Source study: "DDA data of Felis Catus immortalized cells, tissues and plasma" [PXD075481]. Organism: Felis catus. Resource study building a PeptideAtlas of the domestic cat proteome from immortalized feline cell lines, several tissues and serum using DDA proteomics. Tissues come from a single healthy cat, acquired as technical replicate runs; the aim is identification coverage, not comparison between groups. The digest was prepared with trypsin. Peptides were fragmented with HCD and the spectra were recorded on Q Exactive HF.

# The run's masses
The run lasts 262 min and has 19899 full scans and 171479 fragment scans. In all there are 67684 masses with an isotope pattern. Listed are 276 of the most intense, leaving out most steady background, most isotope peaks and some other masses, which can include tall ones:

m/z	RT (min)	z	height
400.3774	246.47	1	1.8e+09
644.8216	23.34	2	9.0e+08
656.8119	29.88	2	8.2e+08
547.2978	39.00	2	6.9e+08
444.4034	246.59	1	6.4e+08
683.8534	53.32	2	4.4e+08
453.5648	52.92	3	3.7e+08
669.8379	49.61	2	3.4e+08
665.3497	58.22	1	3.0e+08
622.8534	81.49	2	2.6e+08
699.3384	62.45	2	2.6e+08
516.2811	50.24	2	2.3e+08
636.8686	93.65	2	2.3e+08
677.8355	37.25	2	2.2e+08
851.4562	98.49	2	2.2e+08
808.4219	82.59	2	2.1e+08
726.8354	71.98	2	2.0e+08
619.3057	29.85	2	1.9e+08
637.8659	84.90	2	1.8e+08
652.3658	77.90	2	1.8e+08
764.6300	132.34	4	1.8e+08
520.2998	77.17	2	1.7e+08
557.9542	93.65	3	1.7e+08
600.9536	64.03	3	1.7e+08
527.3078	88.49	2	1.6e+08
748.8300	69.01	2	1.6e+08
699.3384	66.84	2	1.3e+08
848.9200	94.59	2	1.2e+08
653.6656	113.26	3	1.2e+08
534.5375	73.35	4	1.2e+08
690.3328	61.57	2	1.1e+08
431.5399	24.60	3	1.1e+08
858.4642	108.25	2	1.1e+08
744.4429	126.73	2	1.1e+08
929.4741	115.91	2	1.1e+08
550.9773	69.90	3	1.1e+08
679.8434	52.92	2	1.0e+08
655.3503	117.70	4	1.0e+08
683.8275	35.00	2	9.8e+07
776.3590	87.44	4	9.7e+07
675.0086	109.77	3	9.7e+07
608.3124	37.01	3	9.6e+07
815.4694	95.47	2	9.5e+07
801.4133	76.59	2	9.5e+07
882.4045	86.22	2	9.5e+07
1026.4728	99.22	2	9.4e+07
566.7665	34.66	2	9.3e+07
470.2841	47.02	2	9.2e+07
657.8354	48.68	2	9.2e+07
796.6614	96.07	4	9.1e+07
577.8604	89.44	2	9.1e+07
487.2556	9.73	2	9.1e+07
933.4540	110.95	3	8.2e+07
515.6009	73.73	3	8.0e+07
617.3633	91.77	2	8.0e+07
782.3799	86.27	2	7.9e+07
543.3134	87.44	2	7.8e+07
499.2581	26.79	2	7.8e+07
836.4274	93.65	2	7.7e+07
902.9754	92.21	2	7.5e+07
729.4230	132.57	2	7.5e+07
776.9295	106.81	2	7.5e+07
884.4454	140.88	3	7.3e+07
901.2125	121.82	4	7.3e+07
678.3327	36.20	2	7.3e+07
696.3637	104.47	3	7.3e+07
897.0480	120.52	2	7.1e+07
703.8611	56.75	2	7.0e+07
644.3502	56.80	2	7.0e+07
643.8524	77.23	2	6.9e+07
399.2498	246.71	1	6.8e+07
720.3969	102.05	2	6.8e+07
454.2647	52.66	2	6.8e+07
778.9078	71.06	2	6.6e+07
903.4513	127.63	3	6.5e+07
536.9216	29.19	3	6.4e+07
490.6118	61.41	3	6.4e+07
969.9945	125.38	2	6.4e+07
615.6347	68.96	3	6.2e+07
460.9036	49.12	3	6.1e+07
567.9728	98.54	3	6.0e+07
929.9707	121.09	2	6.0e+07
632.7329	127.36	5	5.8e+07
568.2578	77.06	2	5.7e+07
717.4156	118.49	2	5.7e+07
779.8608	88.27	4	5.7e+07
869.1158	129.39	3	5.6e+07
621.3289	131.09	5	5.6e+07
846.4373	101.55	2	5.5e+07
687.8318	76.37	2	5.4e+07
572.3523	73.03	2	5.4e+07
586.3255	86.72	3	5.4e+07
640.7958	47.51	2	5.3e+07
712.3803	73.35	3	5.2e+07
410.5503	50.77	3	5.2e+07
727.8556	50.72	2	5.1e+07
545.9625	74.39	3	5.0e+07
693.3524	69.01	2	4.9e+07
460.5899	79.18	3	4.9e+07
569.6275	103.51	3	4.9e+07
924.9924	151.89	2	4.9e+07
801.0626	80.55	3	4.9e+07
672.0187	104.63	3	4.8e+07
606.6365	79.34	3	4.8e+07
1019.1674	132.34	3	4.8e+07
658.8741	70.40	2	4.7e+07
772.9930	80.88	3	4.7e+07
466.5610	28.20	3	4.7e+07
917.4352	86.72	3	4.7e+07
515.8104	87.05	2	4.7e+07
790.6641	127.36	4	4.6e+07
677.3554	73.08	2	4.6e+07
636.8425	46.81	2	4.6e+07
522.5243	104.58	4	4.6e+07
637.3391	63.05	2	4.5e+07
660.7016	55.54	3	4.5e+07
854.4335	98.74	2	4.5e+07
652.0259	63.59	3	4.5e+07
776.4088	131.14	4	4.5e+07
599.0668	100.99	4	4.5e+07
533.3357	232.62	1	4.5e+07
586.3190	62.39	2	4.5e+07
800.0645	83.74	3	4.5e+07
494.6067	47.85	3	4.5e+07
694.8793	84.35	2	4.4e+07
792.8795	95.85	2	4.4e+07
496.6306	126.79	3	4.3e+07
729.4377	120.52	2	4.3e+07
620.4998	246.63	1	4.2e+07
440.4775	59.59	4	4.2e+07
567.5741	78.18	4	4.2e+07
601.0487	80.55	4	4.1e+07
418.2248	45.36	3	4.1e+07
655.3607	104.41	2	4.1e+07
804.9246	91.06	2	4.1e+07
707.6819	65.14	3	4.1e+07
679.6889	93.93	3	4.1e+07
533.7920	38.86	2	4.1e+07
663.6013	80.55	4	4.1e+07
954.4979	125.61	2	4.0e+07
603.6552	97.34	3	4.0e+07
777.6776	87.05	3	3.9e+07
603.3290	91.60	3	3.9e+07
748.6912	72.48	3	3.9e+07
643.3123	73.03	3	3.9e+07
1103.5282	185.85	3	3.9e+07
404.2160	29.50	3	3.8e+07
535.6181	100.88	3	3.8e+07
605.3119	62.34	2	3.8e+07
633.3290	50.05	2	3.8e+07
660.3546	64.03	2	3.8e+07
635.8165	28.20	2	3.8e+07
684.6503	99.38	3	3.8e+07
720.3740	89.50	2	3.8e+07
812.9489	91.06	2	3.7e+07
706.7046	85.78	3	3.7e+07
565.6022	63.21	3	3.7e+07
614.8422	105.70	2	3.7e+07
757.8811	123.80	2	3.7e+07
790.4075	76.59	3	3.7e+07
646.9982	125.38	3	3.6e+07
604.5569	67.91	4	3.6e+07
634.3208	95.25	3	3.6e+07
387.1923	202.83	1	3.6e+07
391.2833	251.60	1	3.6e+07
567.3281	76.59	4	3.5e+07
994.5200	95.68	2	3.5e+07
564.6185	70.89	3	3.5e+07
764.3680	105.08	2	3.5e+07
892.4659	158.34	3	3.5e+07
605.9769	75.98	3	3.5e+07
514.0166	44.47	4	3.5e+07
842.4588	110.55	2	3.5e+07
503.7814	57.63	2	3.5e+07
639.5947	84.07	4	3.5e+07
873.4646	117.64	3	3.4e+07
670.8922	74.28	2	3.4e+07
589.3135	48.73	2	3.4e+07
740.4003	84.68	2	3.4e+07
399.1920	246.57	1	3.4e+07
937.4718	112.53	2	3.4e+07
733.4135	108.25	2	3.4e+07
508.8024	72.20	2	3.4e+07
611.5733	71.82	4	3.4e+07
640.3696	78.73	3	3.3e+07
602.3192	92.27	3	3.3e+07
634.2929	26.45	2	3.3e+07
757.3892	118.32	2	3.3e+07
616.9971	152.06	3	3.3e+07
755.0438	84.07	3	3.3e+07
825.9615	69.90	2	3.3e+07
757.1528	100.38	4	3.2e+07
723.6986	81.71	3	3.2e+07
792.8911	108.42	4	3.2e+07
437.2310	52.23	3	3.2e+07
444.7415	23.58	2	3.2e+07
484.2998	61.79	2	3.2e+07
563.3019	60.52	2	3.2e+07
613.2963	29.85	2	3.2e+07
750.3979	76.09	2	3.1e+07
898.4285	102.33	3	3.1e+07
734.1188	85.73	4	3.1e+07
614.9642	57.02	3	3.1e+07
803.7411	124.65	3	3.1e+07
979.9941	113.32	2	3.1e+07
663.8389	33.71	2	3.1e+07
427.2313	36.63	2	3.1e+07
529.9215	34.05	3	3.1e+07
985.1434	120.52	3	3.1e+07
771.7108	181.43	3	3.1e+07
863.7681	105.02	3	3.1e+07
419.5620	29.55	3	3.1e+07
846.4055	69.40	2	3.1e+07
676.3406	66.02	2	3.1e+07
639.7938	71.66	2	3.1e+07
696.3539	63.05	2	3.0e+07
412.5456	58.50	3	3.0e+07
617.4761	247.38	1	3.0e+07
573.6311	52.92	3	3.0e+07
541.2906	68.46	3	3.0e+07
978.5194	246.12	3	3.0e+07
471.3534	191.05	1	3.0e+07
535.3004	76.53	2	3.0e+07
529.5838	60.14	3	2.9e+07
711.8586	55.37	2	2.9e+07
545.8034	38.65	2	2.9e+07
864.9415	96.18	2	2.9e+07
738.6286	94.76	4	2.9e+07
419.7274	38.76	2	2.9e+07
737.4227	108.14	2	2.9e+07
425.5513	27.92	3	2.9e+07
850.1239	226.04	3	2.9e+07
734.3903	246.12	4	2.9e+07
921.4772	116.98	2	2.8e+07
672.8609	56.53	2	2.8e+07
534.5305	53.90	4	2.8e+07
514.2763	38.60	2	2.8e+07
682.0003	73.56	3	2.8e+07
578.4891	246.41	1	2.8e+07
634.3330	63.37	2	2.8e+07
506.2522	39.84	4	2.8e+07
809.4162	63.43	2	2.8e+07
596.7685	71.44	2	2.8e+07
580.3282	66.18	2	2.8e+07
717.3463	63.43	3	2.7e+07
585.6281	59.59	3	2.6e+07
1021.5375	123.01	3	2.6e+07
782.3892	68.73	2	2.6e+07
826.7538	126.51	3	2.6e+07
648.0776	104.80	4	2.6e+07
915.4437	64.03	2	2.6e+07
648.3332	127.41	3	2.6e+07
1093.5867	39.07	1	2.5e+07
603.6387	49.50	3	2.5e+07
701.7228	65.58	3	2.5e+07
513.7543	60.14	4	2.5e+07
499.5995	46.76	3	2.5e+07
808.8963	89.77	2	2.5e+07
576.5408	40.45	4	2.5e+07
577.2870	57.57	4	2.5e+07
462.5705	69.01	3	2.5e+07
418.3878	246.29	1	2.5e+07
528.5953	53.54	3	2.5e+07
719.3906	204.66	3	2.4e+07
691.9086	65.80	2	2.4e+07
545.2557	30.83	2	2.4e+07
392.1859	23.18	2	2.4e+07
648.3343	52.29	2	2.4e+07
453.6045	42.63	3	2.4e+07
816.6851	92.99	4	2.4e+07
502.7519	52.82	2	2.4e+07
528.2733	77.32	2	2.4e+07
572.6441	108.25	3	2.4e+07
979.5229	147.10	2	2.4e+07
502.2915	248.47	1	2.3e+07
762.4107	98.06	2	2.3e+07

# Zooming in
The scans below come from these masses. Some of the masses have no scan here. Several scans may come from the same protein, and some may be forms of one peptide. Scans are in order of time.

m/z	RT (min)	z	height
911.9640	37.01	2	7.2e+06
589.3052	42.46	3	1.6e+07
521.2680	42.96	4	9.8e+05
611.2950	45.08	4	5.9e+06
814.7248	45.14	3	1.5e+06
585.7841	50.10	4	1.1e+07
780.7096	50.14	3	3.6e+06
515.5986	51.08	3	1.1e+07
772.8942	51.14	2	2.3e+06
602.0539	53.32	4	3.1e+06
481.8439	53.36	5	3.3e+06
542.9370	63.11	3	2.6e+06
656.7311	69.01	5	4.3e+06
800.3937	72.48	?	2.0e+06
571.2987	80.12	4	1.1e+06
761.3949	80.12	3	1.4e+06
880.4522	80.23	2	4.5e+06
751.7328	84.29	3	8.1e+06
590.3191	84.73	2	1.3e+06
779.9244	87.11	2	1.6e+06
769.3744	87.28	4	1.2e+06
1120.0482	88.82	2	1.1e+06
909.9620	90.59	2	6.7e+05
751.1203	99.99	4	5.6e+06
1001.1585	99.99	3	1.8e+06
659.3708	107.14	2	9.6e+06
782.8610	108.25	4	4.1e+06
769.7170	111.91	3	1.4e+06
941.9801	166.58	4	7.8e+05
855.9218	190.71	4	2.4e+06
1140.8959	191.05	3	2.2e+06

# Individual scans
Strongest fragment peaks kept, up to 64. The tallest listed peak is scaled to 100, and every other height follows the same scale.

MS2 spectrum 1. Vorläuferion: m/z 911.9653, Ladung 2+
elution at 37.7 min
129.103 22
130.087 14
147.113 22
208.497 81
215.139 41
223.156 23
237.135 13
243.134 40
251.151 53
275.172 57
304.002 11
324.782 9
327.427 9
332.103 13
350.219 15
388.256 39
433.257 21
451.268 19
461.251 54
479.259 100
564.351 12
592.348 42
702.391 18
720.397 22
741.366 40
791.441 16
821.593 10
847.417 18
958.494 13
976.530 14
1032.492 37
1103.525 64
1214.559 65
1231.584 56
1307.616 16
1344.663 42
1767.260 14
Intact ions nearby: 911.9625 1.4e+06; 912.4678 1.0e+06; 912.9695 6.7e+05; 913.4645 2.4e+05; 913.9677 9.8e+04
Proposed sequence: EIVHLQAGQC(+57.02)GNQIGAK
Conf.: 50%
Lower-ranked matches: EIVHIQAGQC(+57.02)GNQIGAK (50%)
Matched peaks, taking the likeliest candidate: 479.259 is b4+ | 1214.559 is y12-NH3+ | 1103.525 is y11+ | 275.172 is y3+ | 1231.584 is y12+ | 461.251 is b4-H2O+ | 251.151 is HL internal | 1344.663 is y13+ | 592.348 is b5+ | 215.139 is a2+ | 243.134 is b2+ | 741.366 is y14++ | 388.256 is y4+ | 1032.492 is y10+ | 223.156 is HL-CO internal | 147.113 is y1+ | 720.397 is b6+ | 129.103 is y1-H2O+ | 451.268 is a4+ | 702.391 is b6-H2O+ | 847.417 is y8+ | 1307.616 is b12+ | 791.441 is b7+ | 350.219 is IVH internal | 976.530 is b9+ | 130.087 is y1-NH3+ | 237.135 is VH internal | 332.103 is C(+57.02)GN internal | 564.351 is a5+

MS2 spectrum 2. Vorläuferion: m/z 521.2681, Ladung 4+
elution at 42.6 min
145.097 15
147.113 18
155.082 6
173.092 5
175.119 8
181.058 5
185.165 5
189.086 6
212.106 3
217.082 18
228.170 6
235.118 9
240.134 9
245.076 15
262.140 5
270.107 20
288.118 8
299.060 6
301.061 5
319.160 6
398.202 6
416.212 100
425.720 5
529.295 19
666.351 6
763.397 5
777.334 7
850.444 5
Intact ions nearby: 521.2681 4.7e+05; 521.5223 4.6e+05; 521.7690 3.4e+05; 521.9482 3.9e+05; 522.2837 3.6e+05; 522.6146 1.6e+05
Proposed sequence: VKDEFGAEKEVSPHIPGDK
Conf.: 99%
Matched peaks: 416.212 is y4+ | 270.107 is PGD internal | 529.295 is y5+ | 147.113 is y1+ | 217.082 is DE-CO internal | 245.076 is DE internal | 235.118 is PH internal | 319.160 is y3+ | 666.351 is y6+ | 398.202 is y4-H2O+ | 228.170 is b2+ | 155.082 is PG internal | 262.140 is y2+ | 763.397 is y7+ | 425.720 is y8++ | 850.444 is y8+

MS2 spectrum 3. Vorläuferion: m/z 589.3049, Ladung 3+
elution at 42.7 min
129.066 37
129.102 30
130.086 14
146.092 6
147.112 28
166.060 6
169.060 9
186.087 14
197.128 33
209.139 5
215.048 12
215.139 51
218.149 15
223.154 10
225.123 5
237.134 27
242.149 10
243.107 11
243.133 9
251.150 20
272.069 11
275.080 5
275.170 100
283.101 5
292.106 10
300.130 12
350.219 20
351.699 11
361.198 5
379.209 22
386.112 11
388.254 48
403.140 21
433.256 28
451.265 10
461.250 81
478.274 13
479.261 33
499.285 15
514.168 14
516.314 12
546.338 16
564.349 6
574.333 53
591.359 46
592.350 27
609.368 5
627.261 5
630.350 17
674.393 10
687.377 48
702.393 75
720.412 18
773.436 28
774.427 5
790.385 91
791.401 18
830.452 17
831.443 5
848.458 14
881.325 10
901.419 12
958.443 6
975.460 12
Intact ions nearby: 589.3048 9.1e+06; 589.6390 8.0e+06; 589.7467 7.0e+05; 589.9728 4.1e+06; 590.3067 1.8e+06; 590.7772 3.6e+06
Proposed sequence: EIVHLQAGQCGNQIGAK
Conf.: 50%
Lower-ranked matches: EIVHIQAGQCGNQIGAK (50%)
Matched peaks, taking the likeliest candidate: 275.170 is y3+ | 790.385 is y8+ | 461.250 is b4-H2O+ | 702.393 is b6-H2O+ | 574.333 is b5-H2O+ | 215.139 is a2+ | 388.254 is y4+ | 687.377 is y7+ | 129.066 is AG internal | 479.261 is b4+ | 129.102 is y1-H2O+ | 147.112 is y1+ | 237.134 is VH internal | 592.350 is b5+ | 379.209 is HLQ internal | 403.140 is QCGN internal | 350.219 is IVH internal | 251.150 is HL internal | 630.350 is y6+ | 830.452 is b8-H2O+ | 218.149 is y2+ | 499.285 is y5-NH3+ | 130.086 is y1-NH3+ | 848.458 is b8+ | 186.087 is GQ internal | 478.274 is VHLQ internal | 300.130 is GNQ internal | 975.460 is y10+ | 901.419 is y9-NH3+ | 516.314 is y5+ | 243.107 is NQ internal | 351.699 is b6-H2O++ | 223.154 is HL-CO internal | 451.265 is a4+ | 242.149 is LQ internal | 243.133 is b2+ | 958.443 is y10-NH3+ | 564.349 is a5+ | 275.080 is CGN internal | 209.139 is VH-CO internal | 225.123 is b2-H2O+

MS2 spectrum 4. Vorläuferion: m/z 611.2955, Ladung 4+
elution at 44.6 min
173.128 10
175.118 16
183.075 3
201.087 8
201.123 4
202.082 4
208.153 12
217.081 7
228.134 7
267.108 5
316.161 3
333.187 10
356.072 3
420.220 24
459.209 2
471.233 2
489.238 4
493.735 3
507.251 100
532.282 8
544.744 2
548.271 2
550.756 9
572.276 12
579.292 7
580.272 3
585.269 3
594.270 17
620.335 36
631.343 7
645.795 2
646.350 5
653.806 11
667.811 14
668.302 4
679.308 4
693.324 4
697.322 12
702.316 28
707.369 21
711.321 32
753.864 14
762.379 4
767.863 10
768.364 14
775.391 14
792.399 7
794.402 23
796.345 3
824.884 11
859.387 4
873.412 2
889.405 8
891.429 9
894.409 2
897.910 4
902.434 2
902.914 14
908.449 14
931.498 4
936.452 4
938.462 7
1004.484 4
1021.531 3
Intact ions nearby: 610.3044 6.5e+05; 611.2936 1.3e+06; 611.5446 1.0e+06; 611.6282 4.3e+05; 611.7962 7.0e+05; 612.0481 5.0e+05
Proposed sequence: RGVSGDREENSFSLNSSISSSAR
Conf.: 99%
Matched peaks: 507.251 is y5+ | 620.335 is y6+ | 711.321 is b13++ | 702.316 is b13-H2O++ | 420.220 is y4+ | 794.402 is y8+ | 707.369 is y7+ | 594.270 is b11++ | 175.118 is y1+ | 908.449 is y9+ | 768.364 is b14++ M+1 | 667.811 is b12++ | 902.914 is b17-H2O++ | 572.276 is b6+ | 824.884 is b15++ | 333.187 is y3+ | 173.128 is SL-CO internal | 767.863 is b14++ | 891.429 is y9-NH3+ | 550.756 is b10++ | 228.134 is LN internal | 859.387 is b16-H2O++ | 201.123 is SL internal | 202.082 is NS internal | 1004.484 is y10-NH3+ | 489.238 is y5-H2O+ | 316.161 is y3-NH3+ | 585.269 is b11-H2O++ | 493.735 is b9++ | 1021.531 is y10+

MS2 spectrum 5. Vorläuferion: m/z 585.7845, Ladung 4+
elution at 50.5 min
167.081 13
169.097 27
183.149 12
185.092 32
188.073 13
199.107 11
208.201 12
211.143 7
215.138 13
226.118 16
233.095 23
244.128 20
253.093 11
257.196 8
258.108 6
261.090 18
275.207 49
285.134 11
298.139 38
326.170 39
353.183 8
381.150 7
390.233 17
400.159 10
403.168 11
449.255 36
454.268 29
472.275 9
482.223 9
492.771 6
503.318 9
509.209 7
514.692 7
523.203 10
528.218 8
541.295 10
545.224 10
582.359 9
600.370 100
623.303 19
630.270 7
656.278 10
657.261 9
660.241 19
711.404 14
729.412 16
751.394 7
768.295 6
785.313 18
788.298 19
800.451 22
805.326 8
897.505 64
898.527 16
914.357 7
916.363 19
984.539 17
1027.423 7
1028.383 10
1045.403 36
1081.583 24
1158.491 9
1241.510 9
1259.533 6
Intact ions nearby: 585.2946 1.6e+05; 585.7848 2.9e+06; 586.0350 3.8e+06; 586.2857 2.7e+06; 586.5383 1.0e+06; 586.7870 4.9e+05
Proposed sequence: MEFHDQQELTPSPAEPLDKK
Conf.: 99%
Matched peaks: 600.370 is y5+ | 897.505 is y8+ | 275.207 is y2+ | 326.170 is PLD internal | 298.139 is PAE internal | 449.255 is y8++ | 1045.403 is b8+ | 185.092 is PS internal | 454.268 is PLDK internal | 169.097 is PA internal | 1081.583 is y10+ | 233.095 is a2+ | 800.451 is y7+ | 244.128 is DK internal | 788.298 is b6+ | 623.303 is PAEPLD internal | 916.363 is b7+ | 660.241 is b5+ | 261.090 is b2+ | 984.539 is y9+ | 390.233 is y3+ | 729.412 is y6+ | 711.404 is y6-H2O+ | 215.138 is LT internal | 167.081 is PS-H2O internal | 183.149 is PL-CO internal | 253.093 is HD internal | 199.107 is TP internal | 285.134 is FH internal | 541.295 is y10++ | 523.203 is b8++ | 1028.383 is b8-NH3+ | 400.159 is FHD internal | 1158.491 is b9+ | 1241.510 is b10-H2O+ | 482.223 is PSPAE internal | 503.318 is y4+ | 582.359 is y5-H2O+ | 257.196 is y2-H2O+ | 353.183 is PSPA internal | 528.218 is FHDQ internal | 509.209 is HDQQ internal | 630.270 is b10++ | 211.143 is PL internal | 514.692 is b8-NH3++ | 381.150 is HDQ internal | 1259.533 is b10+ | 492.771 is y9++ | 258.108 is QE internal

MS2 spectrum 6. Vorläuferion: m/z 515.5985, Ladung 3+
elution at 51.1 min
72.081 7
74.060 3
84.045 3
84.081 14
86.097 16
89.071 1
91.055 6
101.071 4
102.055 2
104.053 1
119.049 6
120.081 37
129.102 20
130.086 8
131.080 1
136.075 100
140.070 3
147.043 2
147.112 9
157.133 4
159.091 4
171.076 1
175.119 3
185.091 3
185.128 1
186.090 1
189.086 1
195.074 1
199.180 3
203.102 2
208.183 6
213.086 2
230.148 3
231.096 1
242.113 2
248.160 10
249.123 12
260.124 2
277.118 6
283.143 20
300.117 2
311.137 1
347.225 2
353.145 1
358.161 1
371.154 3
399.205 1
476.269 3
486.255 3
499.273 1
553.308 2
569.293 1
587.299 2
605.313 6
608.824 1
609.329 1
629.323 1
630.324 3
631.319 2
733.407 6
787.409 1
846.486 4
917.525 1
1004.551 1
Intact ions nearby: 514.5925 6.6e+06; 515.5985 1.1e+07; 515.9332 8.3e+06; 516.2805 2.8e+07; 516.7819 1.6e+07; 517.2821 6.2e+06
Proposed sequence: YFETSALKEEVTK
Conf.: 99%
Matched peaks: 136.075 is imm Y | 120.081 is imm F | 283.143 is a2+ | 129.102 is y1-H2O+ | 86.097 is imm L/I | 84.081 is imm K-NH3 | 249.123 is FE-CO internal | 248.160 is y2+ | 147.112 is y1+ | 130.086 is y1-NH3+ | 72.081 is imm V | 277.118 is FE internal | 733.407 is y6+ | 605.313 is y5+ | 846.486 is y7+ | 157.133 is AL-CO internal | 476.269 is y4+ | 230.148 is y2-H2O+ | 84.045 is imm E-H2O | 486.255 is KEEV internal | 74.060 is y1++ | 213.086 is ET-H2O internal | 102.055 is imm E | 203.102 is ET-CO internal | 347.225 is y3+ | 553.308 is y10++ | 260.124 is TSA internal | 242.113 is TSA-H2O internal | 587.299 is y5-H2O+ | 185.128 is AL internal | 917.525 is y8+ | 1004.551 is y9+ | 231.096 is ET internal | 189.086 is TS internal | 609.329 is y11-H2O++ M+1 | 608.824 is y11-H2O++ | 358.161 is EEV internal | 171.076 is TS-H2O internal | 311.137 is b2+

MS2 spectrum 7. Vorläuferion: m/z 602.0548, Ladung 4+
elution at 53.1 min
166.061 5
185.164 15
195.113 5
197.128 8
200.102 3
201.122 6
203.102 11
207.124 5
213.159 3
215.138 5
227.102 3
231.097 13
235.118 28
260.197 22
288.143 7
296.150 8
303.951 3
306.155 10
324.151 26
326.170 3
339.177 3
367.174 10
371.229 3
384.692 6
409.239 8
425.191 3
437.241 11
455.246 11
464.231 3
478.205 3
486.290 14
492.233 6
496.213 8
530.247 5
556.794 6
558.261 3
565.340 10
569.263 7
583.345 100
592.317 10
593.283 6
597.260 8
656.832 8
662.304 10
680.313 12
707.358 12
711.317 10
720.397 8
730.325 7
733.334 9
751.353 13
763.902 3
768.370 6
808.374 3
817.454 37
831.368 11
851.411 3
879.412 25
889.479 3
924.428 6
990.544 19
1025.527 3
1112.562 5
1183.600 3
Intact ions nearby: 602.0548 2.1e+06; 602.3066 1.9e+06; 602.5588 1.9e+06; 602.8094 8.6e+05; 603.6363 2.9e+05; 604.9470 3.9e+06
Proposed sequence: APHWTSAQLTEASAHPHPPEIK
Conf.: 99%
Matched peaks: 583.345 is y5+ | 817.454 is y7+ | 235.118 is PH internal | 879.412 is b8+ | 260.197 is y2+ | 486.290 is y4+ | 231.097 is TE internal | 751.353 is b7+ | 680.313 is b6+ | 707.358 is y13++ | 437.241 is PPEI internal | 203.102 is TE-CO internal | 306.155 is b3+ | 565.340 is y5-H2O+ | 592.317 is y11++ | 367.174 is b7-H2O++ | 662.304 is b6-H2O+ | 733.334 is b7-H2O+ | 720.397 is y6+ | 656.832 is y12++ | 197.128 is LT-H2O internal | 288.143 is b3-H2O+ | 556.794 is y10++ | 593.283 is b5+ | 492.233 is b4+ | 215.138 is LT internal | 530.247 is b15+++ | 207.124 is PH-CO internal | 195.113 is PP internal | 851.411 is a8+ | 763.902 is y14++ | 227.102 is PE internal | 1183.600 is y11+ | 200.102 is AQ internal | 371.229 is y3-H2O+ | 425.191 is HWT internal

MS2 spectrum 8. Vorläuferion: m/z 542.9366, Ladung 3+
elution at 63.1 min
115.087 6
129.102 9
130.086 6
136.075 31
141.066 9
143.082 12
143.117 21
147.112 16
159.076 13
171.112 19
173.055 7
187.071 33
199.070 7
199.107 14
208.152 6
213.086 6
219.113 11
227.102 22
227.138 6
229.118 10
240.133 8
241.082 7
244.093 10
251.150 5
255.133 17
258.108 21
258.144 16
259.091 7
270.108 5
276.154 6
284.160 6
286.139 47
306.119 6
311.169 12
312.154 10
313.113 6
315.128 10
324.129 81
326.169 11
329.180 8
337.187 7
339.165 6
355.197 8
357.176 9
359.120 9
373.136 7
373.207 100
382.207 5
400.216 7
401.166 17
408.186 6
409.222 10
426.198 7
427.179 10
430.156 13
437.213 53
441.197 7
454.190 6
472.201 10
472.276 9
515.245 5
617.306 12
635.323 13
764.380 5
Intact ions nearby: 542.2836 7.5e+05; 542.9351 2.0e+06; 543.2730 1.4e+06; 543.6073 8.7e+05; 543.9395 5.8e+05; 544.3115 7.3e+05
Proposed sequence: DAHIPTVEEYVPEK
Conf.: 99%
Matched peaks: 373.207 is y3+ | 324.129 is b3+ | 437.213 is b4+ | 187.071 is b2+ | 136.075 is imm Y | 227.102 is PE internal | 171.112 is PT-CO internal | 258.144 is y2-H2O+ | 147.112 is y1+ | 199.107 is PT internal | 159.076 is a2+ | 617.306 is b6-H2O+ | 219.113 is b4++ | 326.169 is VPE internal | 229.118 is VE internal | 129.102 is y1-H2O+ | 472.276 is y4+ | 355.197 is y3-H2O+ | 241.082 is EE-H2O internal | 259.091 is EE internal | 276.154 is y2+ | 130.086 is y1-NH3+ | 306.119 is b3-H2O+ | 251.150 is HI internal | 764.380 is y6+

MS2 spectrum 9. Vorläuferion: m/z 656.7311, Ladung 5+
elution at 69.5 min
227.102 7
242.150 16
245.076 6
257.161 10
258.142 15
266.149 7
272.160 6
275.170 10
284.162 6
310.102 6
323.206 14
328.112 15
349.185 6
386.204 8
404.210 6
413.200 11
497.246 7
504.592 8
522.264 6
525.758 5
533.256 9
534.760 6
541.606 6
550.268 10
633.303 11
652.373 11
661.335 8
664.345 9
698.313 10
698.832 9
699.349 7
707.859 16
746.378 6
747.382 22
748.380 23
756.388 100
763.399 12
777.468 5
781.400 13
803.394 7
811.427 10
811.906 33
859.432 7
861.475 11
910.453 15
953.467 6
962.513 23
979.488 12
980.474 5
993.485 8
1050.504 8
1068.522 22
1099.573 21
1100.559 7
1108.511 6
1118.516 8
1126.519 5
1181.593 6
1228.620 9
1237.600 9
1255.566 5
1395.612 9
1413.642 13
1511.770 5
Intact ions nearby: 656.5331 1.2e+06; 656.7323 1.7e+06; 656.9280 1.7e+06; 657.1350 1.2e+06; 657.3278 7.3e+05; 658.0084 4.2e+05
Proposed sequence: ESEPPKLTDEETGIIQPSVEHTLSKEEQK at M+1
Conf.: 95%
Lower-ranked matches: ESEPPKLTDEETGIIQ(+0.98)PSVEHTLSKEEQK (5%)
Matched peaks, taking the likeliest candidate: 756.388 is y13++ | 748.380 is y6+ | 962.513 is y8+ | 747.382 is y13-H2O++ | 1099.573 is y9+ | 242.150 is IQ internal | 707.859 is y12++ | 328.112 is b3-H2O+ | 258.142 is y2-NH3+ | 323.206 is PPK internal | 1413.642 is b13+ | 781.400 is b7+ | 763.399 is b7-H2O+ | 861.475 is y7+ | 413.200 is PSVE internal | 275.170 is y2+ | 698.313 is b13-H2O++ | 257.161 is y2-H2O+ | 533.256 is y4+ | 1228.620 is y10+ | 1395.612 is b13-H2O+ | 664.345 is y11++ | 386.204 is y3-H2O+ | 504.592 is y13+++ | 266.149 is PSV-H2O internal | 227.102 is EP internal | 699.349 is y12-NH3++ | 1108.511 is b10-H2O+ | 404.210 is y3+ | 272.160 is TGI internal | 284.162 is PSV internal | 245.076 is DE internal | 1126.519 is b10+ | 1255.566 is b11+ | 1511.770 is y13+

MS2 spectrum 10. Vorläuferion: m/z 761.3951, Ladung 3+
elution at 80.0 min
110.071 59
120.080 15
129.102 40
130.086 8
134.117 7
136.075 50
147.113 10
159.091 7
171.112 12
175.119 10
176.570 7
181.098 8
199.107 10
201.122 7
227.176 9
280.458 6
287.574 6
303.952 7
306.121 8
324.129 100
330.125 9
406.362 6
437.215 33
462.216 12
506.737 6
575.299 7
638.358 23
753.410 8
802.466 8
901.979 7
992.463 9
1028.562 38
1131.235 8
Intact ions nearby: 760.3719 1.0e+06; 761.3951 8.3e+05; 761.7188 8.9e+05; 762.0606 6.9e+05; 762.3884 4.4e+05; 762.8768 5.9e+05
Relative to scan 8, the neutral mass is about 655.38 Da heavier. Shared peaks include scan 8's b3+, b4+ and y1+. Moved by the same mass: that scan's y3+ to 1028.562 (y9+ here).
Proposed sequence: DAHIPTVEEYVPEKVLGEEK
Conf.: 90%
Matched peaks: 324.129 is b3+ | 110.071 is imm H | 136.075 is imm Y | 129.102 is y1-H2O+ | 1028.562 is y9+ | 437.215 is b4+ | 171.112 is LG internal | 462.216 is y4+ | 147.113 is y1+ | 199.107 is PT internal | 992.463 is b9+ | 306.121 is b3-H2O+ | 802.466 is y7+ | 130.086 is y1-NH3+ | 181.098 is PT-H2O internal | 201.122 is TV internal | 575.299 is y5+ | 901.979 is b16-H2O++

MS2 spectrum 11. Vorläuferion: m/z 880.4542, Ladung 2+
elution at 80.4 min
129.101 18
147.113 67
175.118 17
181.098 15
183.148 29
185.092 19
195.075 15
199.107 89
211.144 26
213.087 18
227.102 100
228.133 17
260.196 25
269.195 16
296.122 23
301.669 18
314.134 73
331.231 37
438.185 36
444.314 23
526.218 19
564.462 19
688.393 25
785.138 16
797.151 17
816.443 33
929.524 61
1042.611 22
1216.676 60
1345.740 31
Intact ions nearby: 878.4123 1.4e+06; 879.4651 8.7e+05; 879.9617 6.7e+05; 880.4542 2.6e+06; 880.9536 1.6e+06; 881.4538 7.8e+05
Proposed sequence: ETSPESSLIQDEIAIK
Conf.: 99%
Matched peaks: 227.102 is PE internal | 199.107 is PE-CO internal | 314.134 is SPE internal | 147.113 is y1+ | 929.524 is y8+ | 1216.676 is y11+ | 331.231 is y3+ | 816.443 is y7+ | 1345.740 is y12+ | 260.196 is y2+ | 688.393 is y6+ | 444.314 is y4+ | 296.122 is SPE-H2O internal | 1042.611 is y9+ | 526.218 is b5-H2O+ | 185.092 is SP internal | 213.087 is b2-H2O+ | 129.101 is y1-H2O+

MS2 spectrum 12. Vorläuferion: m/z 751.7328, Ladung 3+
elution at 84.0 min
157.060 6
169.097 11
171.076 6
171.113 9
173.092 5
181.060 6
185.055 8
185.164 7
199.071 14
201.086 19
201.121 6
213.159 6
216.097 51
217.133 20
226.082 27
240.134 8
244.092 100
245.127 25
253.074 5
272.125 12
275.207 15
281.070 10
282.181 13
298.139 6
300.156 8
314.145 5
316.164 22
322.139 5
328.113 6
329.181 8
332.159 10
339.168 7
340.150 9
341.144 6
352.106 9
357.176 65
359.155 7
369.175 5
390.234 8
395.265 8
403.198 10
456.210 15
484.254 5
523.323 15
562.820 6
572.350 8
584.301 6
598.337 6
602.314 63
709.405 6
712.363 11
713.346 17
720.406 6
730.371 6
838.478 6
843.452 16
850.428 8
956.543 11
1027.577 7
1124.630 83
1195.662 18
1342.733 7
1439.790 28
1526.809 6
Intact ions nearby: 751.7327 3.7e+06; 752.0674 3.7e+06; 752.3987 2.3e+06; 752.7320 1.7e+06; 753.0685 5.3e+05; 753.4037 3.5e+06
Proposed sequence: NEIVAEASPFAPALLQPDDKK
Conf.: 99%
Matched peaks: 244.092 is b2+ | 1124.630 is y10+ | 357.176 is b3+ | 602.314 is y5+ | 216.097 is a2+ | 1439.790 is y13+ | 226.082 is b2-H2O+ | 245.127 is PF internal | 316.164 is PFA internal | 217.133 is PF-CO internal | 201.086 is AE internal | 1195.662 is y11+ | 713.346 is y6-NH3+ | 843.452 is y7+ | 456.210 is PDDK internal | 523.323 is PALLQ internal | 275.207 is y2+ | 282.181 is PAL internal | 272.125 is AEA internal | 956.543 is y8+ | 712.363 is y6-H2O+ | 169.097 is AP internal | 332.159 is SPF internal | 403.198 is ASPF internal | 340.150 is b3-NH3+ | 171.113 is VA internal | 300.156 is VAE internal | 390.234 is y3+ | 240.134 is APA internal | 395.265 is PALL internal | 329.181 is a3+ | 185.164 is IV-CO internal | 1342.733 is y12+ | 1027.577 is y9+ | 339.168 is b3-H2O+ | 359.155 is DDK internal | 341.144 is QPD internal | 584.301 is y5-H2O+ | 328.113 is PDD internal | 562.820 is y10++ | 213.159 is IV internal | 730.371 is y6+ | 598.337 is y11++ | 1526.809 is y14+ | 173.092 is AE-CO internal | 484.254 is PFAPA internal

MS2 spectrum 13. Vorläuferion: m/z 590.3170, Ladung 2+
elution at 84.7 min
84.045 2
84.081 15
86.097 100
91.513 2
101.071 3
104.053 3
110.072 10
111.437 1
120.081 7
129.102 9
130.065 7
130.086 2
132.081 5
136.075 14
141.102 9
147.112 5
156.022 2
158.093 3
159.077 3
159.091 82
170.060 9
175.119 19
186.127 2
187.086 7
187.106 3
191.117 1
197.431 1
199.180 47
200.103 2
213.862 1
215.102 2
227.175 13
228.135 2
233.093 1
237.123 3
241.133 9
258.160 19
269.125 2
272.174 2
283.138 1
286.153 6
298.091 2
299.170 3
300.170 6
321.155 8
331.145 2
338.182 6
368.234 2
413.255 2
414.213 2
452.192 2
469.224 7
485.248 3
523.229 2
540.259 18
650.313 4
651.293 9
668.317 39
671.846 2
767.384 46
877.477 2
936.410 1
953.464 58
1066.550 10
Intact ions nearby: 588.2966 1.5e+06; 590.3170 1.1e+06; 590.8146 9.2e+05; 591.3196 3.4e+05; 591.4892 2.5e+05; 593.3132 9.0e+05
Proposed sequence: ILWVQAMYR
Conf.: 99%
Matched peaks: 86.097 is imm L/I | 159.091 is imm W | 953.464 is y7+ | 199.180 is a2+ | 767.384 is y6+ | 668.317 is y5+ | 175.119 is y1+ | 258.160 is WV-CO internal | 540.259 is y4+ | 136.075 is imm Y | 227.175 is b2+ | 1066.550 is y8+ | 651.293 is y5-NH3+ | 321.155 is y2-NH3+ | 469.224 is y3+ | 286.153 is WV internal | 300.170 is LW internal | 338.182 is y2+ | 485.248 is WVQA internal | 104.053 is imm M | 101.071 is imm Q | 299.170 is VQA internal | 158.093 is y1-NH3+ | 272.174 is LW-CO internal | 414.213 is WVQ internal | 228.135 is VQ internal | 84.045 is imm Q-NH3 | 452.192 is y3-NH3+ | 200.103 is QA internal | 331.145 is QAM internal | 413.255 is b3+ | 523.229 is y4-NH3+

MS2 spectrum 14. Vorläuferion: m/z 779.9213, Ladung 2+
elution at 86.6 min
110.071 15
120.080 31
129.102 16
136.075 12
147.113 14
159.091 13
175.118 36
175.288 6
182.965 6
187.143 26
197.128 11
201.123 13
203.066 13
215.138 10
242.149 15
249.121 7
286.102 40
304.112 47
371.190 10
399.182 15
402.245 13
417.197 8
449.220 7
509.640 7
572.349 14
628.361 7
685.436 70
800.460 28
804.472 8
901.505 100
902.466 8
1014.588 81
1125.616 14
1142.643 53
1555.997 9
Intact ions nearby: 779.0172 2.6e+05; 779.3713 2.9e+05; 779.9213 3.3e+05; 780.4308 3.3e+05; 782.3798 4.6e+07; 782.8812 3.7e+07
Proposed sequence: SDTLQITDLGIAGVR
Conf.: 99%
Matched peaks: 901.505 is y9+ | 1014.588 is y10+ | 685.436 is y7+ | 1142.643 is y11+ | 304.112 is b3+ | 286.102 is b3-H2O+ | 175.118 is y1+ | 800.460 is y8+ | 187.143 is TL-CO internal | 242.149 is LQ internal | 399.182 is b4-H2O+ | 1125.616 is y11-NH3+ | 572.349 is y6+ | 203.066 is b2+ | 402.245 is y4+ | 197.128 is TL-H2O internal | 215.138 is TL internal | 417.197 is b4+

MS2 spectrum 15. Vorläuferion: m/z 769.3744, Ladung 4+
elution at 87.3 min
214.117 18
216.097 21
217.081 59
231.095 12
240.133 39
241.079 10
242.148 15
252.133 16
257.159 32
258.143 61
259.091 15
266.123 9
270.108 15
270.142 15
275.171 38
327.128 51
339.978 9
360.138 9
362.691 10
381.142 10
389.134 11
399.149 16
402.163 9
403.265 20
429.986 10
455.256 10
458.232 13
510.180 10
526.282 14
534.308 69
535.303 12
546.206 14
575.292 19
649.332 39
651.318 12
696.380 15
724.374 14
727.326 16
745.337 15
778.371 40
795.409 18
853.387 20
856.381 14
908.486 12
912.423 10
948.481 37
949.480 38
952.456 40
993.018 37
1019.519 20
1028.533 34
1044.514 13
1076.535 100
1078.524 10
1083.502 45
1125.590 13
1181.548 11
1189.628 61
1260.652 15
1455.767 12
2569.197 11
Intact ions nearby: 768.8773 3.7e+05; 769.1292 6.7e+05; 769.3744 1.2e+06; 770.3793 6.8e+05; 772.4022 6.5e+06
Proposed sequence: DTQGTEEEKAPTALFGHALGAGLEDMKQK at M+2
Conf.: 85%
Matched peaks: 1076.535 is y10+ | 534.308 is y4+ | 258.143 is y2-NH3+ | 1189.628 is y11+ | 217.081 is b2+ | 327.128 is b3-H2O+ | 778.371 is y6+ | 649.332 is y5+ | 275.171 is y2+ | 949.480 is y8+ M+1 | 948.481 is y8+ | 257.159 is y2-H2O+ | 1019.519 is y9+ | 403.265 is y3+ | 252.133 is APT-H2O internal | 259.091 is EE internal | 270.142 is APT internal | 1260.652 is y12+ | 242.148 is ALG internal | 231.095 is TE internal | 241.079 is EE-H2O internal | 402.163 is b4+ | 266.123 is GHA internal | 360.138 is TEE internal

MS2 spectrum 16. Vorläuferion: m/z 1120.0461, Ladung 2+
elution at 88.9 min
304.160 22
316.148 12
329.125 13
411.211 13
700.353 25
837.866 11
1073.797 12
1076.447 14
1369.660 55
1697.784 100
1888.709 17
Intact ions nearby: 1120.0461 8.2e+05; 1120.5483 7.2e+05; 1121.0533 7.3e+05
Proposed sequence: LSVEIPC(+57.02)APAVSEADLAPDER
Conf.: 60%
Matched peaks: 1697.784 is y16+ | 1369.660 is y13+ | 700.353 is y6+ | 304.160 is y2+ | 316.148 is SVE internal

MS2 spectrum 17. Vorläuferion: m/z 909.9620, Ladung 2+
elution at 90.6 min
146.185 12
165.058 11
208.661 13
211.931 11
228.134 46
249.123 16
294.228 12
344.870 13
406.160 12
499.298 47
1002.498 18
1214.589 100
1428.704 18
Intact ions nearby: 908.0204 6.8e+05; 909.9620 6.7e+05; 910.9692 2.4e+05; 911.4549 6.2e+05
Proposed sequence: VQYTLPDGSMLDVGPAR
Conf.: 90%
Matched peaks: 1214.589 is y12+ | 499.298 is y5+ | 228.134 is b2+ | 1002.498 is y10+ | 1428.704 is y14+

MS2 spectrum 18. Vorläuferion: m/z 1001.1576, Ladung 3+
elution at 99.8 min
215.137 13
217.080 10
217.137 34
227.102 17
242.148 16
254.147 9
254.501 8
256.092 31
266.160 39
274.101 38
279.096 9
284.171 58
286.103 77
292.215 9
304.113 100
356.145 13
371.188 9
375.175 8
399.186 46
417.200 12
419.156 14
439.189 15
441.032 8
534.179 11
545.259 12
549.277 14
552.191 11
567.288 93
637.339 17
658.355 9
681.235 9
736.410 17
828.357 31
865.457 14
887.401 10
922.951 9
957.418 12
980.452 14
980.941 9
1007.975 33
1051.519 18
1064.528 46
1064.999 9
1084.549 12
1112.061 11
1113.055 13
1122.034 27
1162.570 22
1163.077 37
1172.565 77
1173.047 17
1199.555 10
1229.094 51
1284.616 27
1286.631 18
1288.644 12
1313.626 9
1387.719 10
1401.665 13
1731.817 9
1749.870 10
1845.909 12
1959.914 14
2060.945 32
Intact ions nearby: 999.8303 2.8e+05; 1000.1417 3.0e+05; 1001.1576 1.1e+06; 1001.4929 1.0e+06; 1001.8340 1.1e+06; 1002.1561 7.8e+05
Proposed sequence: SDTLQITDLGIAGVREEFVETC(+57.02)PGEHK
Conf.: 99%
Matched peaks: 304.113 is b3+ | 567.288 is y5+ | 1172.565 is y21++ | 286.103 is b3-H2O+ | 284.171 is y2+ | 1229.094 is y22++ | 399.186 is b4-H2O+ | 1064.528 is y19++ | 266.160 is y2-H2O+ | 1007.975 is y18++ | 828.357 is y7+ | 1122.034 is y20++ | 1284.616 is y23-NH3++ | 1286.631 is b24-NH3++ | 242.148 is LQ internal | 549.277 is y5-H2O+ | 1113.055 is y20-H2O++ | 215.137 is TL internal | 957.418 is y8+ | 545.259 is b5+ | 417.200 is b4+ | 217.080 is DT internal | 887.401 is y15++ | 922.951 is y16++

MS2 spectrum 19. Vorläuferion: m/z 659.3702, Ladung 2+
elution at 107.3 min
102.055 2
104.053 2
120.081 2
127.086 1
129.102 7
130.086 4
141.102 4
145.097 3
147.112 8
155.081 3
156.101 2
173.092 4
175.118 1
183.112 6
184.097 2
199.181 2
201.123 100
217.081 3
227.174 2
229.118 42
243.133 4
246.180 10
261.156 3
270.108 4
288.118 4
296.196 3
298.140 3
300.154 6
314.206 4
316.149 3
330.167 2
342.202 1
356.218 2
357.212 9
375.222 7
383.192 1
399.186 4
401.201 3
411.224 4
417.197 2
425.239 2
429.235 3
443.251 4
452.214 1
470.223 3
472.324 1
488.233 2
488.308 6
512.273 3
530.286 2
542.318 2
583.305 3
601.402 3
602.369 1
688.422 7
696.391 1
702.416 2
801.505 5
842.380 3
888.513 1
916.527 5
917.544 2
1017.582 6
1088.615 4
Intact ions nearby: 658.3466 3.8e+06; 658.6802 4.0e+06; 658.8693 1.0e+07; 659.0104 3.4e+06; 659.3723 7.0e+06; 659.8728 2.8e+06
Proposed sequence: DLATDLSLIEVK at M+1
Conf.: 90%
Matched peaks: 201.123 is a2+ | 229.118 is b2+ | 246.180 is y2+ | 357.212 is y3-H2O+ | 147.112 is y1+ | 129.102 is y1-H2O+ | 688.422 is y6+ | 375.222 is y3+ | 300.154 is b3+ | 488.308 is y4+ | 1017.582 is y9+ | 801.505 is y7+ | 916.527 is y8+ | 270.108 is ATD-H2O internal | 443.251 is SLIE internal | 130.086 is y1-NH3+ | 173.092 is AT internal | 314.206 is LSL internal | 243.133 is IE internal | 288.118 is ATD internal | 1088.615 is y10+ | 429.235 is DLSL internal | 316.149 is DLS internal | 296.196 is LSL-H2O internal | 145.097 is AT-CO internal | 298.140 is DLS-H2O internal | 217.081 is TD internal | 155.081 is AT-H2O internal | 401.201 is b4+ | 102.055 is imm E | 199.181 is LI-CO internal | 330.167 is TDL internal | 356.218 is LIE internal | 227.174 is LI internal | 417.197 is TDLS internal | 383.192 is b4-H2O+ | 342.202 is IEV internal

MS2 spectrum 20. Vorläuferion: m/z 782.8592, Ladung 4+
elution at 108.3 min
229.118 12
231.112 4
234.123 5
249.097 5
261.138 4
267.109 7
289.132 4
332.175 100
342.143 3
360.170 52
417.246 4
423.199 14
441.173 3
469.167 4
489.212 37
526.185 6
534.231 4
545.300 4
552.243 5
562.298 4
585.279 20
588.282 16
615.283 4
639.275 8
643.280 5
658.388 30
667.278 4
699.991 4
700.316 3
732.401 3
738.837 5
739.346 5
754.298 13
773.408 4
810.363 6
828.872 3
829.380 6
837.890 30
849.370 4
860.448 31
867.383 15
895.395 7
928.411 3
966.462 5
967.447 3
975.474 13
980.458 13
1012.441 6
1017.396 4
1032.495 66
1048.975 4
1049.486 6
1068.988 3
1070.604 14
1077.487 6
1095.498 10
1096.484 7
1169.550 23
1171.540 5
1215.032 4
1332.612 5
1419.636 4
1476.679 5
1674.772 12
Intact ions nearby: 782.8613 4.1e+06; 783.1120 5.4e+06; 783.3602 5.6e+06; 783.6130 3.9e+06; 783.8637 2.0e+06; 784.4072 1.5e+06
Proposed sequence: (+26.02)-FWEVISDEHGIDPTGSYHGDSDLQLER
Conf.: 85%
Matched peaks: 332.175 is a2+ | 1032.495 is y9+ | 360.170 is b2+ | 489.212 is b3+ | 860.448 is y7+ | 837.890 is y15++ | 658.388 is y5+ | 1169.550 is y10+ | 585.279 is y10++ | 588.282 is b4+ | 423.199 is HGID internal | 975.474 is y8+ | 229.118 is EV internal | 1674.772 is y15+ | 267.109 is EH internal | 895.395 is y16++ | 1077.487 is b19++ | 829.380 is y15-NH3++ | 1049.486 is b18++ M+1 | 249.097 is EH-H2O internal | 1476.679 is y13+ | 1332.612 is y11+ | 643.280 is PTGSYH internal | 739.346 is y13++ M+1 | 738.837 is y13++ | 773.408 is y6+ | 545.300 is y4+ | 1419.636 is y12+ | 417.246 is y3+ | 1048.975 is b18++ | 469.167 is SDEH internal | 828.872 is y15-H2O++

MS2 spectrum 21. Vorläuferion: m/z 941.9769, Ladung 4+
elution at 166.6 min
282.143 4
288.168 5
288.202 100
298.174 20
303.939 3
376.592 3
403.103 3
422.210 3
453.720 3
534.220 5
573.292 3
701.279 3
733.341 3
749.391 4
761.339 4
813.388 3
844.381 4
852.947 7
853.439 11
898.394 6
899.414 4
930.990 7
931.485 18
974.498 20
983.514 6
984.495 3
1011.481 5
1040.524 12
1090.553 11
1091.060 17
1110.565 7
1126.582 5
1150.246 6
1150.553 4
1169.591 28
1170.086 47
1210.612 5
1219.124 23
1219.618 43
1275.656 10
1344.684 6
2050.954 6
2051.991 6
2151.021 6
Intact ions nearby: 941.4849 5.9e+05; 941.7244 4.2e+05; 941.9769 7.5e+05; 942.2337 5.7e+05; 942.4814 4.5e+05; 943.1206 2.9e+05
Proposed sequence: LTTPTYGDLNHLVSATMSGVTTSLRFP(+15.99)GQLNADLR at M+2
Conf.: 40%
Lower-ranked matches: LTTPTYGDLNHLVSATM(+15.99)SGVTTSLRFPGQLN(+0.98)ADLR at M+1 (10%)
Matched peaks, taking the likeliest candidate: 288.202 is y2+ | 1170.086 is y22++ M+1 | 1219.618 is y23++ M+1 | 1169.591 is y22++ | 1219.124 is y23++ | 974.498 is y18++ | 298.174 is b3-H2O+ | 931.485 is y17++ M+1 | 1091.060 is y20++ M+1 | 1090.553 is y20++ | 1275.656 is y24++ | 852.947 is y15++ | 930.990 is y17++ | 1210.612 is y23-NH3++

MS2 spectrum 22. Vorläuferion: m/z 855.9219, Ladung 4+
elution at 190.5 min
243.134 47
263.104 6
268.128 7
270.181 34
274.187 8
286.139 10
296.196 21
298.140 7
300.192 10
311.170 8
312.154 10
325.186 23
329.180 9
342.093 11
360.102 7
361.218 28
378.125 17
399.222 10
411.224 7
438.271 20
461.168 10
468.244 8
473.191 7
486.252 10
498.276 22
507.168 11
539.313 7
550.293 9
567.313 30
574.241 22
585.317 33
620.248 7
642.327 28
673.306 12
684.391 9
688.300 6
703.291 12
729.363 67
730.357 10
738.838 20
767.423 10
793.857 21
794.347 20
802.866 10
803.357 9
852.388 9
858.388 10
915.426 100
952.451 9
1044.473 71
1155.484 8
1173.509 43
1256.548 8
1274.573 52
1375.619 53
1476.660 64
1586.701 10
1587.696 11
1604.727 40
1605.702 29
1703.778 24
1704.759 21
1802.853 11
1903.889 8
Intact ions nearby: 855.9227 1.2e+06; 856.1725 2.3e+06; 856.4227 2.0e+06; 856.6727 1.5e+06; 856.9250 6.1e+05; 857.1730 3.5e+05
Proposed sequence: GVIESVVTIEDDFITVVQTTTEEGESGSHSVR
Conf.: 99%
Matched peaks: 915.426 is y9+ | 1044.473 is y10+ | 729.363 is y7+ | 1476.660 is y14+ | 1375.619 is y13+ | 1274.573 is y12+ | 243.134 is IE internal | 1173.509 is y11+ | 1604.727 is y15+ | 270.181 is b3+ | 585.317 is b6+ | 567.313 is b6-H2O+ | 642.327 is y6+ | 361.218 is y3+ | 1703.778 is y16+ | 498.276 is y4+ | 793.857 is y15-H2O++ | 794.347 is y15-NH3++ | 738.838 is y14++ | 378.125 is DDF internal | 507.168 is EDDF internal | 1802.853 is y17+ | 342.093 is EDD-H2O internal | 1587.696 is y15-NH3+ | 802.866 is y15++ | 767.423 is b8-H2O+ | 486.252 is b5+ | 399.222 is b4+ | 1586.701 is y15-H2O+ | 300.192 is VVT internal | 852.388 is y16++ | 952.451 is y18++ | 684.391 is b7+ | 329.180 is VQT internal | 274.187 is y2+ | 1155.484 is y11-H2O+ | 468.244 is b5-H2O+ | 311.170 is VQT-H2O internal | 1256.548 is y12-H2O+ | 1903.889 is y18+ | 360.102 is EDD internal | 263.104 is DF internal | 688.300 is y13++

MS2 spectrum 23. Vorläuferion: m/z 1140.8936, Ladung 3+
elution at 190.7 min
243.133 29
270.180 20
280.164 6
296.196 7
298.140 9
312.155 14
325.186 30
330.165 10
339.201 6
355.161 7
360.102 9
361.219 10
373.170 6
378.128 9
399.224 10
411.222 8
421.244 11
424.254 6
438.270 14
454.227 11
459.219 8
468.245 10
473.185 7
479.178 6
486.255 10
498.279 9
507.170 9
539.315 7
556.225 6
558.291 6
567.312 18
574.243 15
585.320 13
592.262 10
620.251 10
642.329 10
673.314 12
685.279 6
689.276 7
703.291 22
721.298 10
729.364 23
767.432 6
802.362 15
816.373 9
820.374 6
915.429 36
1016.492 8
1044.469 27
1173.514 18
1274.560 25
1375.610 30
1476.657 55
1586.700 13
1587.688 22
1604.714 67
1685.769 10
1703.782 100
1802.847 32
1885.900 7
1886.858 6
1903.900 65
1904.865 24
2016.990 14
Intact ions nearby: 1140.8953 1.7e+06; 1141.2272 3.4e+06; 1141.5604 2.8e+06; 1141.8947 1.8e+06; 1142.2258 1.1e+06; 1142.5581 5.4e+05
The same neutral mass as scan 22, in a different charge state and at about the same time. Recurring here: scan 22's y11+, y12+, y13+, y14+, y15+, y16+, y17+ and y18+.
Proposed sequence: GVIESVVTIEDDFITVVQTTTEEGESGSHSVR
Conf.: 99%
Matched peaks: 1703.782 is y16+ | 1604.714 is y15+ | 1903.900 is y18+ | 1476.657 is y14+ | 915.429 is y9+ | 1802.847 is y17+ | 1375.610 is y13+ | 243.133 is IE internal | 1044.469 is y10+ | 1274.560 is y12+ | 729.364 is y7+ | 1587.688 is y15-NH3+ | 270.180 is b3+ | 1173.514 is y11+ | 567.312 is b6-H2O+ | 312.155 is IES-H2O internal | 2016.990 is y19+ | 585.320 is b6+ | 1586.700 is y15-H2O+ | 361.219 is y3+ | 486.255 is b5+ | 468.245 is b5-H2O+ | 330.165 is IES internal | 399.224 is b4+ | 1685.769 is y16-H2O+ | 642.329 is y6+ | 507.170 is EDDF internal | 378.128 is DDF internal | 498.279 is y4+ | 360.102 is EDD internal | 1885.900 is y18-H2O+ | 473.185 is IEDD internal | 1886.858 is y18-NH3+ | 767.432 is b8-H2O+

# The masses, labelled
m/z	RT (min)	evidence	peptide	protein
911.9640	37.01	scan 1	EIVHLQAGQC(+57.02)GNQIGAK (I or L uncertain)	TUBB2B
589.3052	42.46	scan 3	EIVHLQAGQCGNQIGAK (I or L uncertain)	TUBB2B
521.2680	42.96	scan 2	VKDEFGAEKEVSPHIPGDK	MAP2
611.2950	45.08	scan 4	RGVSGDREENSFSLNSSISSSAR	MAP2
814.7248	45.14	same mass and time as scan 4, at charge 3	RGVSGDREENSFSLNSSISSSAR	MAP2
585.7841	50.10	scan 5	MEFHDQQELTPSPAEPLDKK	MAP2
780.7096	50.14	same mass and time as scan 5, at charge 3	MEFHDQQELTPSPAEPLDKK	MAP2
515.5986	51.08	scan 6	YFETSALKEEVTK	MAP2
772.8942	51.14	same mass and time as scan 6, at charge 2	YFETSALKEEVTK	MAP2
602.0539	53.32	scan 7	APHWTSAQLTEASAHPHPPEIK	MAP2
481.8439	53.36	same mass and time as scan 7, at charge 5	APHWTSAQLTEASAHPHPPEIK	MAP2
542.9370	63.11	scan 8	DAHIPTVEEYVPEK	MAP2
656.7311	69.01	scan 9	ESEPPKLTDEETGIIQPSVEHTLSKEEQK at M+1	MAP2
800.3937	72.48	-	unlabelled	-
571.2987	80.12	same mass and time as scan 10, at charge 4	DAHIPTVEEYVPEKVLGEEK	MAP2
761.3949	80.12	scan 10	DAHIPTVEEYVPEKVLGEEK	MAP2
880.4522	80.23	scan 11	ETSPESSLIQDEIAIK	MAP2
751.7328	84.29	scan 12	NEIVAEASPFAPALLQPDDKK	MAP2
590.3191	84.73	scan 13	ILWVQAMYR	CADPS
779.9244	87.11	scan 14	SDTLQITDLGIAGVR	MAP2
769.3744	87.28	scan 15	DTQGTEEEKAPTALFGHALGAGLEDMKQK at M+2	MAP2
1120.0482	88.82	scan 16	LSVEIPC(+57.02)APAVSEADLAPDER (uncertain)	MAP2, if the peptide is right
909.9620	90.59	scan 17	VQYTLPDGSMLDVGPAR	a variant or close relative of ACTR1A
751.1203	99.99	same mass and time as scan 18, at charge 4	SDTLQITDLGIAGVREEFVETC(+57.02)PGEHK	MAP2
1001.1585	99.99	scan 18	SDTLQITDLGIAGVREEFVETC(+57.02)PGEHK	MAP2
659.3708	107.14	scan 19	DLATDLSLIEVK at M+1	MAP2
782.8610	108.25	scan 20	(+26.02)-FWEVISDEHGIDPTGSYHGDSDLQLER	TUBB2B
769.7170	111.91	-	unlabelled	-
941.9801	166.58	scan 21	LTTPTYGDLNHLVSATMSGVTTSLRFP(+15.99)GQLNADLR at M+2 (only a guess)	a variant or close relative of TUBB2B, if the peptide is right
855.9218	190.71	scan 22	GVIESVVTIEDDFITVVQTTTEEGESGSHSVR	MAP2
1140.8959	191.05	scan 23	GVIESVVTIEDDFITVVQTTTEEGESGSHSVR	MAP2

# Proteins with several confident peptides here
- Scans 1, 3 and 20: 2 peptides of Tubulin beta chain (TUBB2B, M3WL14). These scans cover residues 3-46 of its 445 residues. Scan 21 may belong here too.
- Scans 2, 4, 5, 6, 7, 8, 9, 10, 11, 12, 14, 15, 18, 19, 22 and 23: 15 peptides of Microtubule-associated protein (MAP2, A0ABI7YUH5). These scans cover residues 11-32, 322-341, 375-403, 494-514, 556-575, 622-650, 738-750, 1074-1085, 1092-1110, 1327-1342, 1426-1484 and 1726-1748 of its 2001 residues. Scan 16 may belong here too.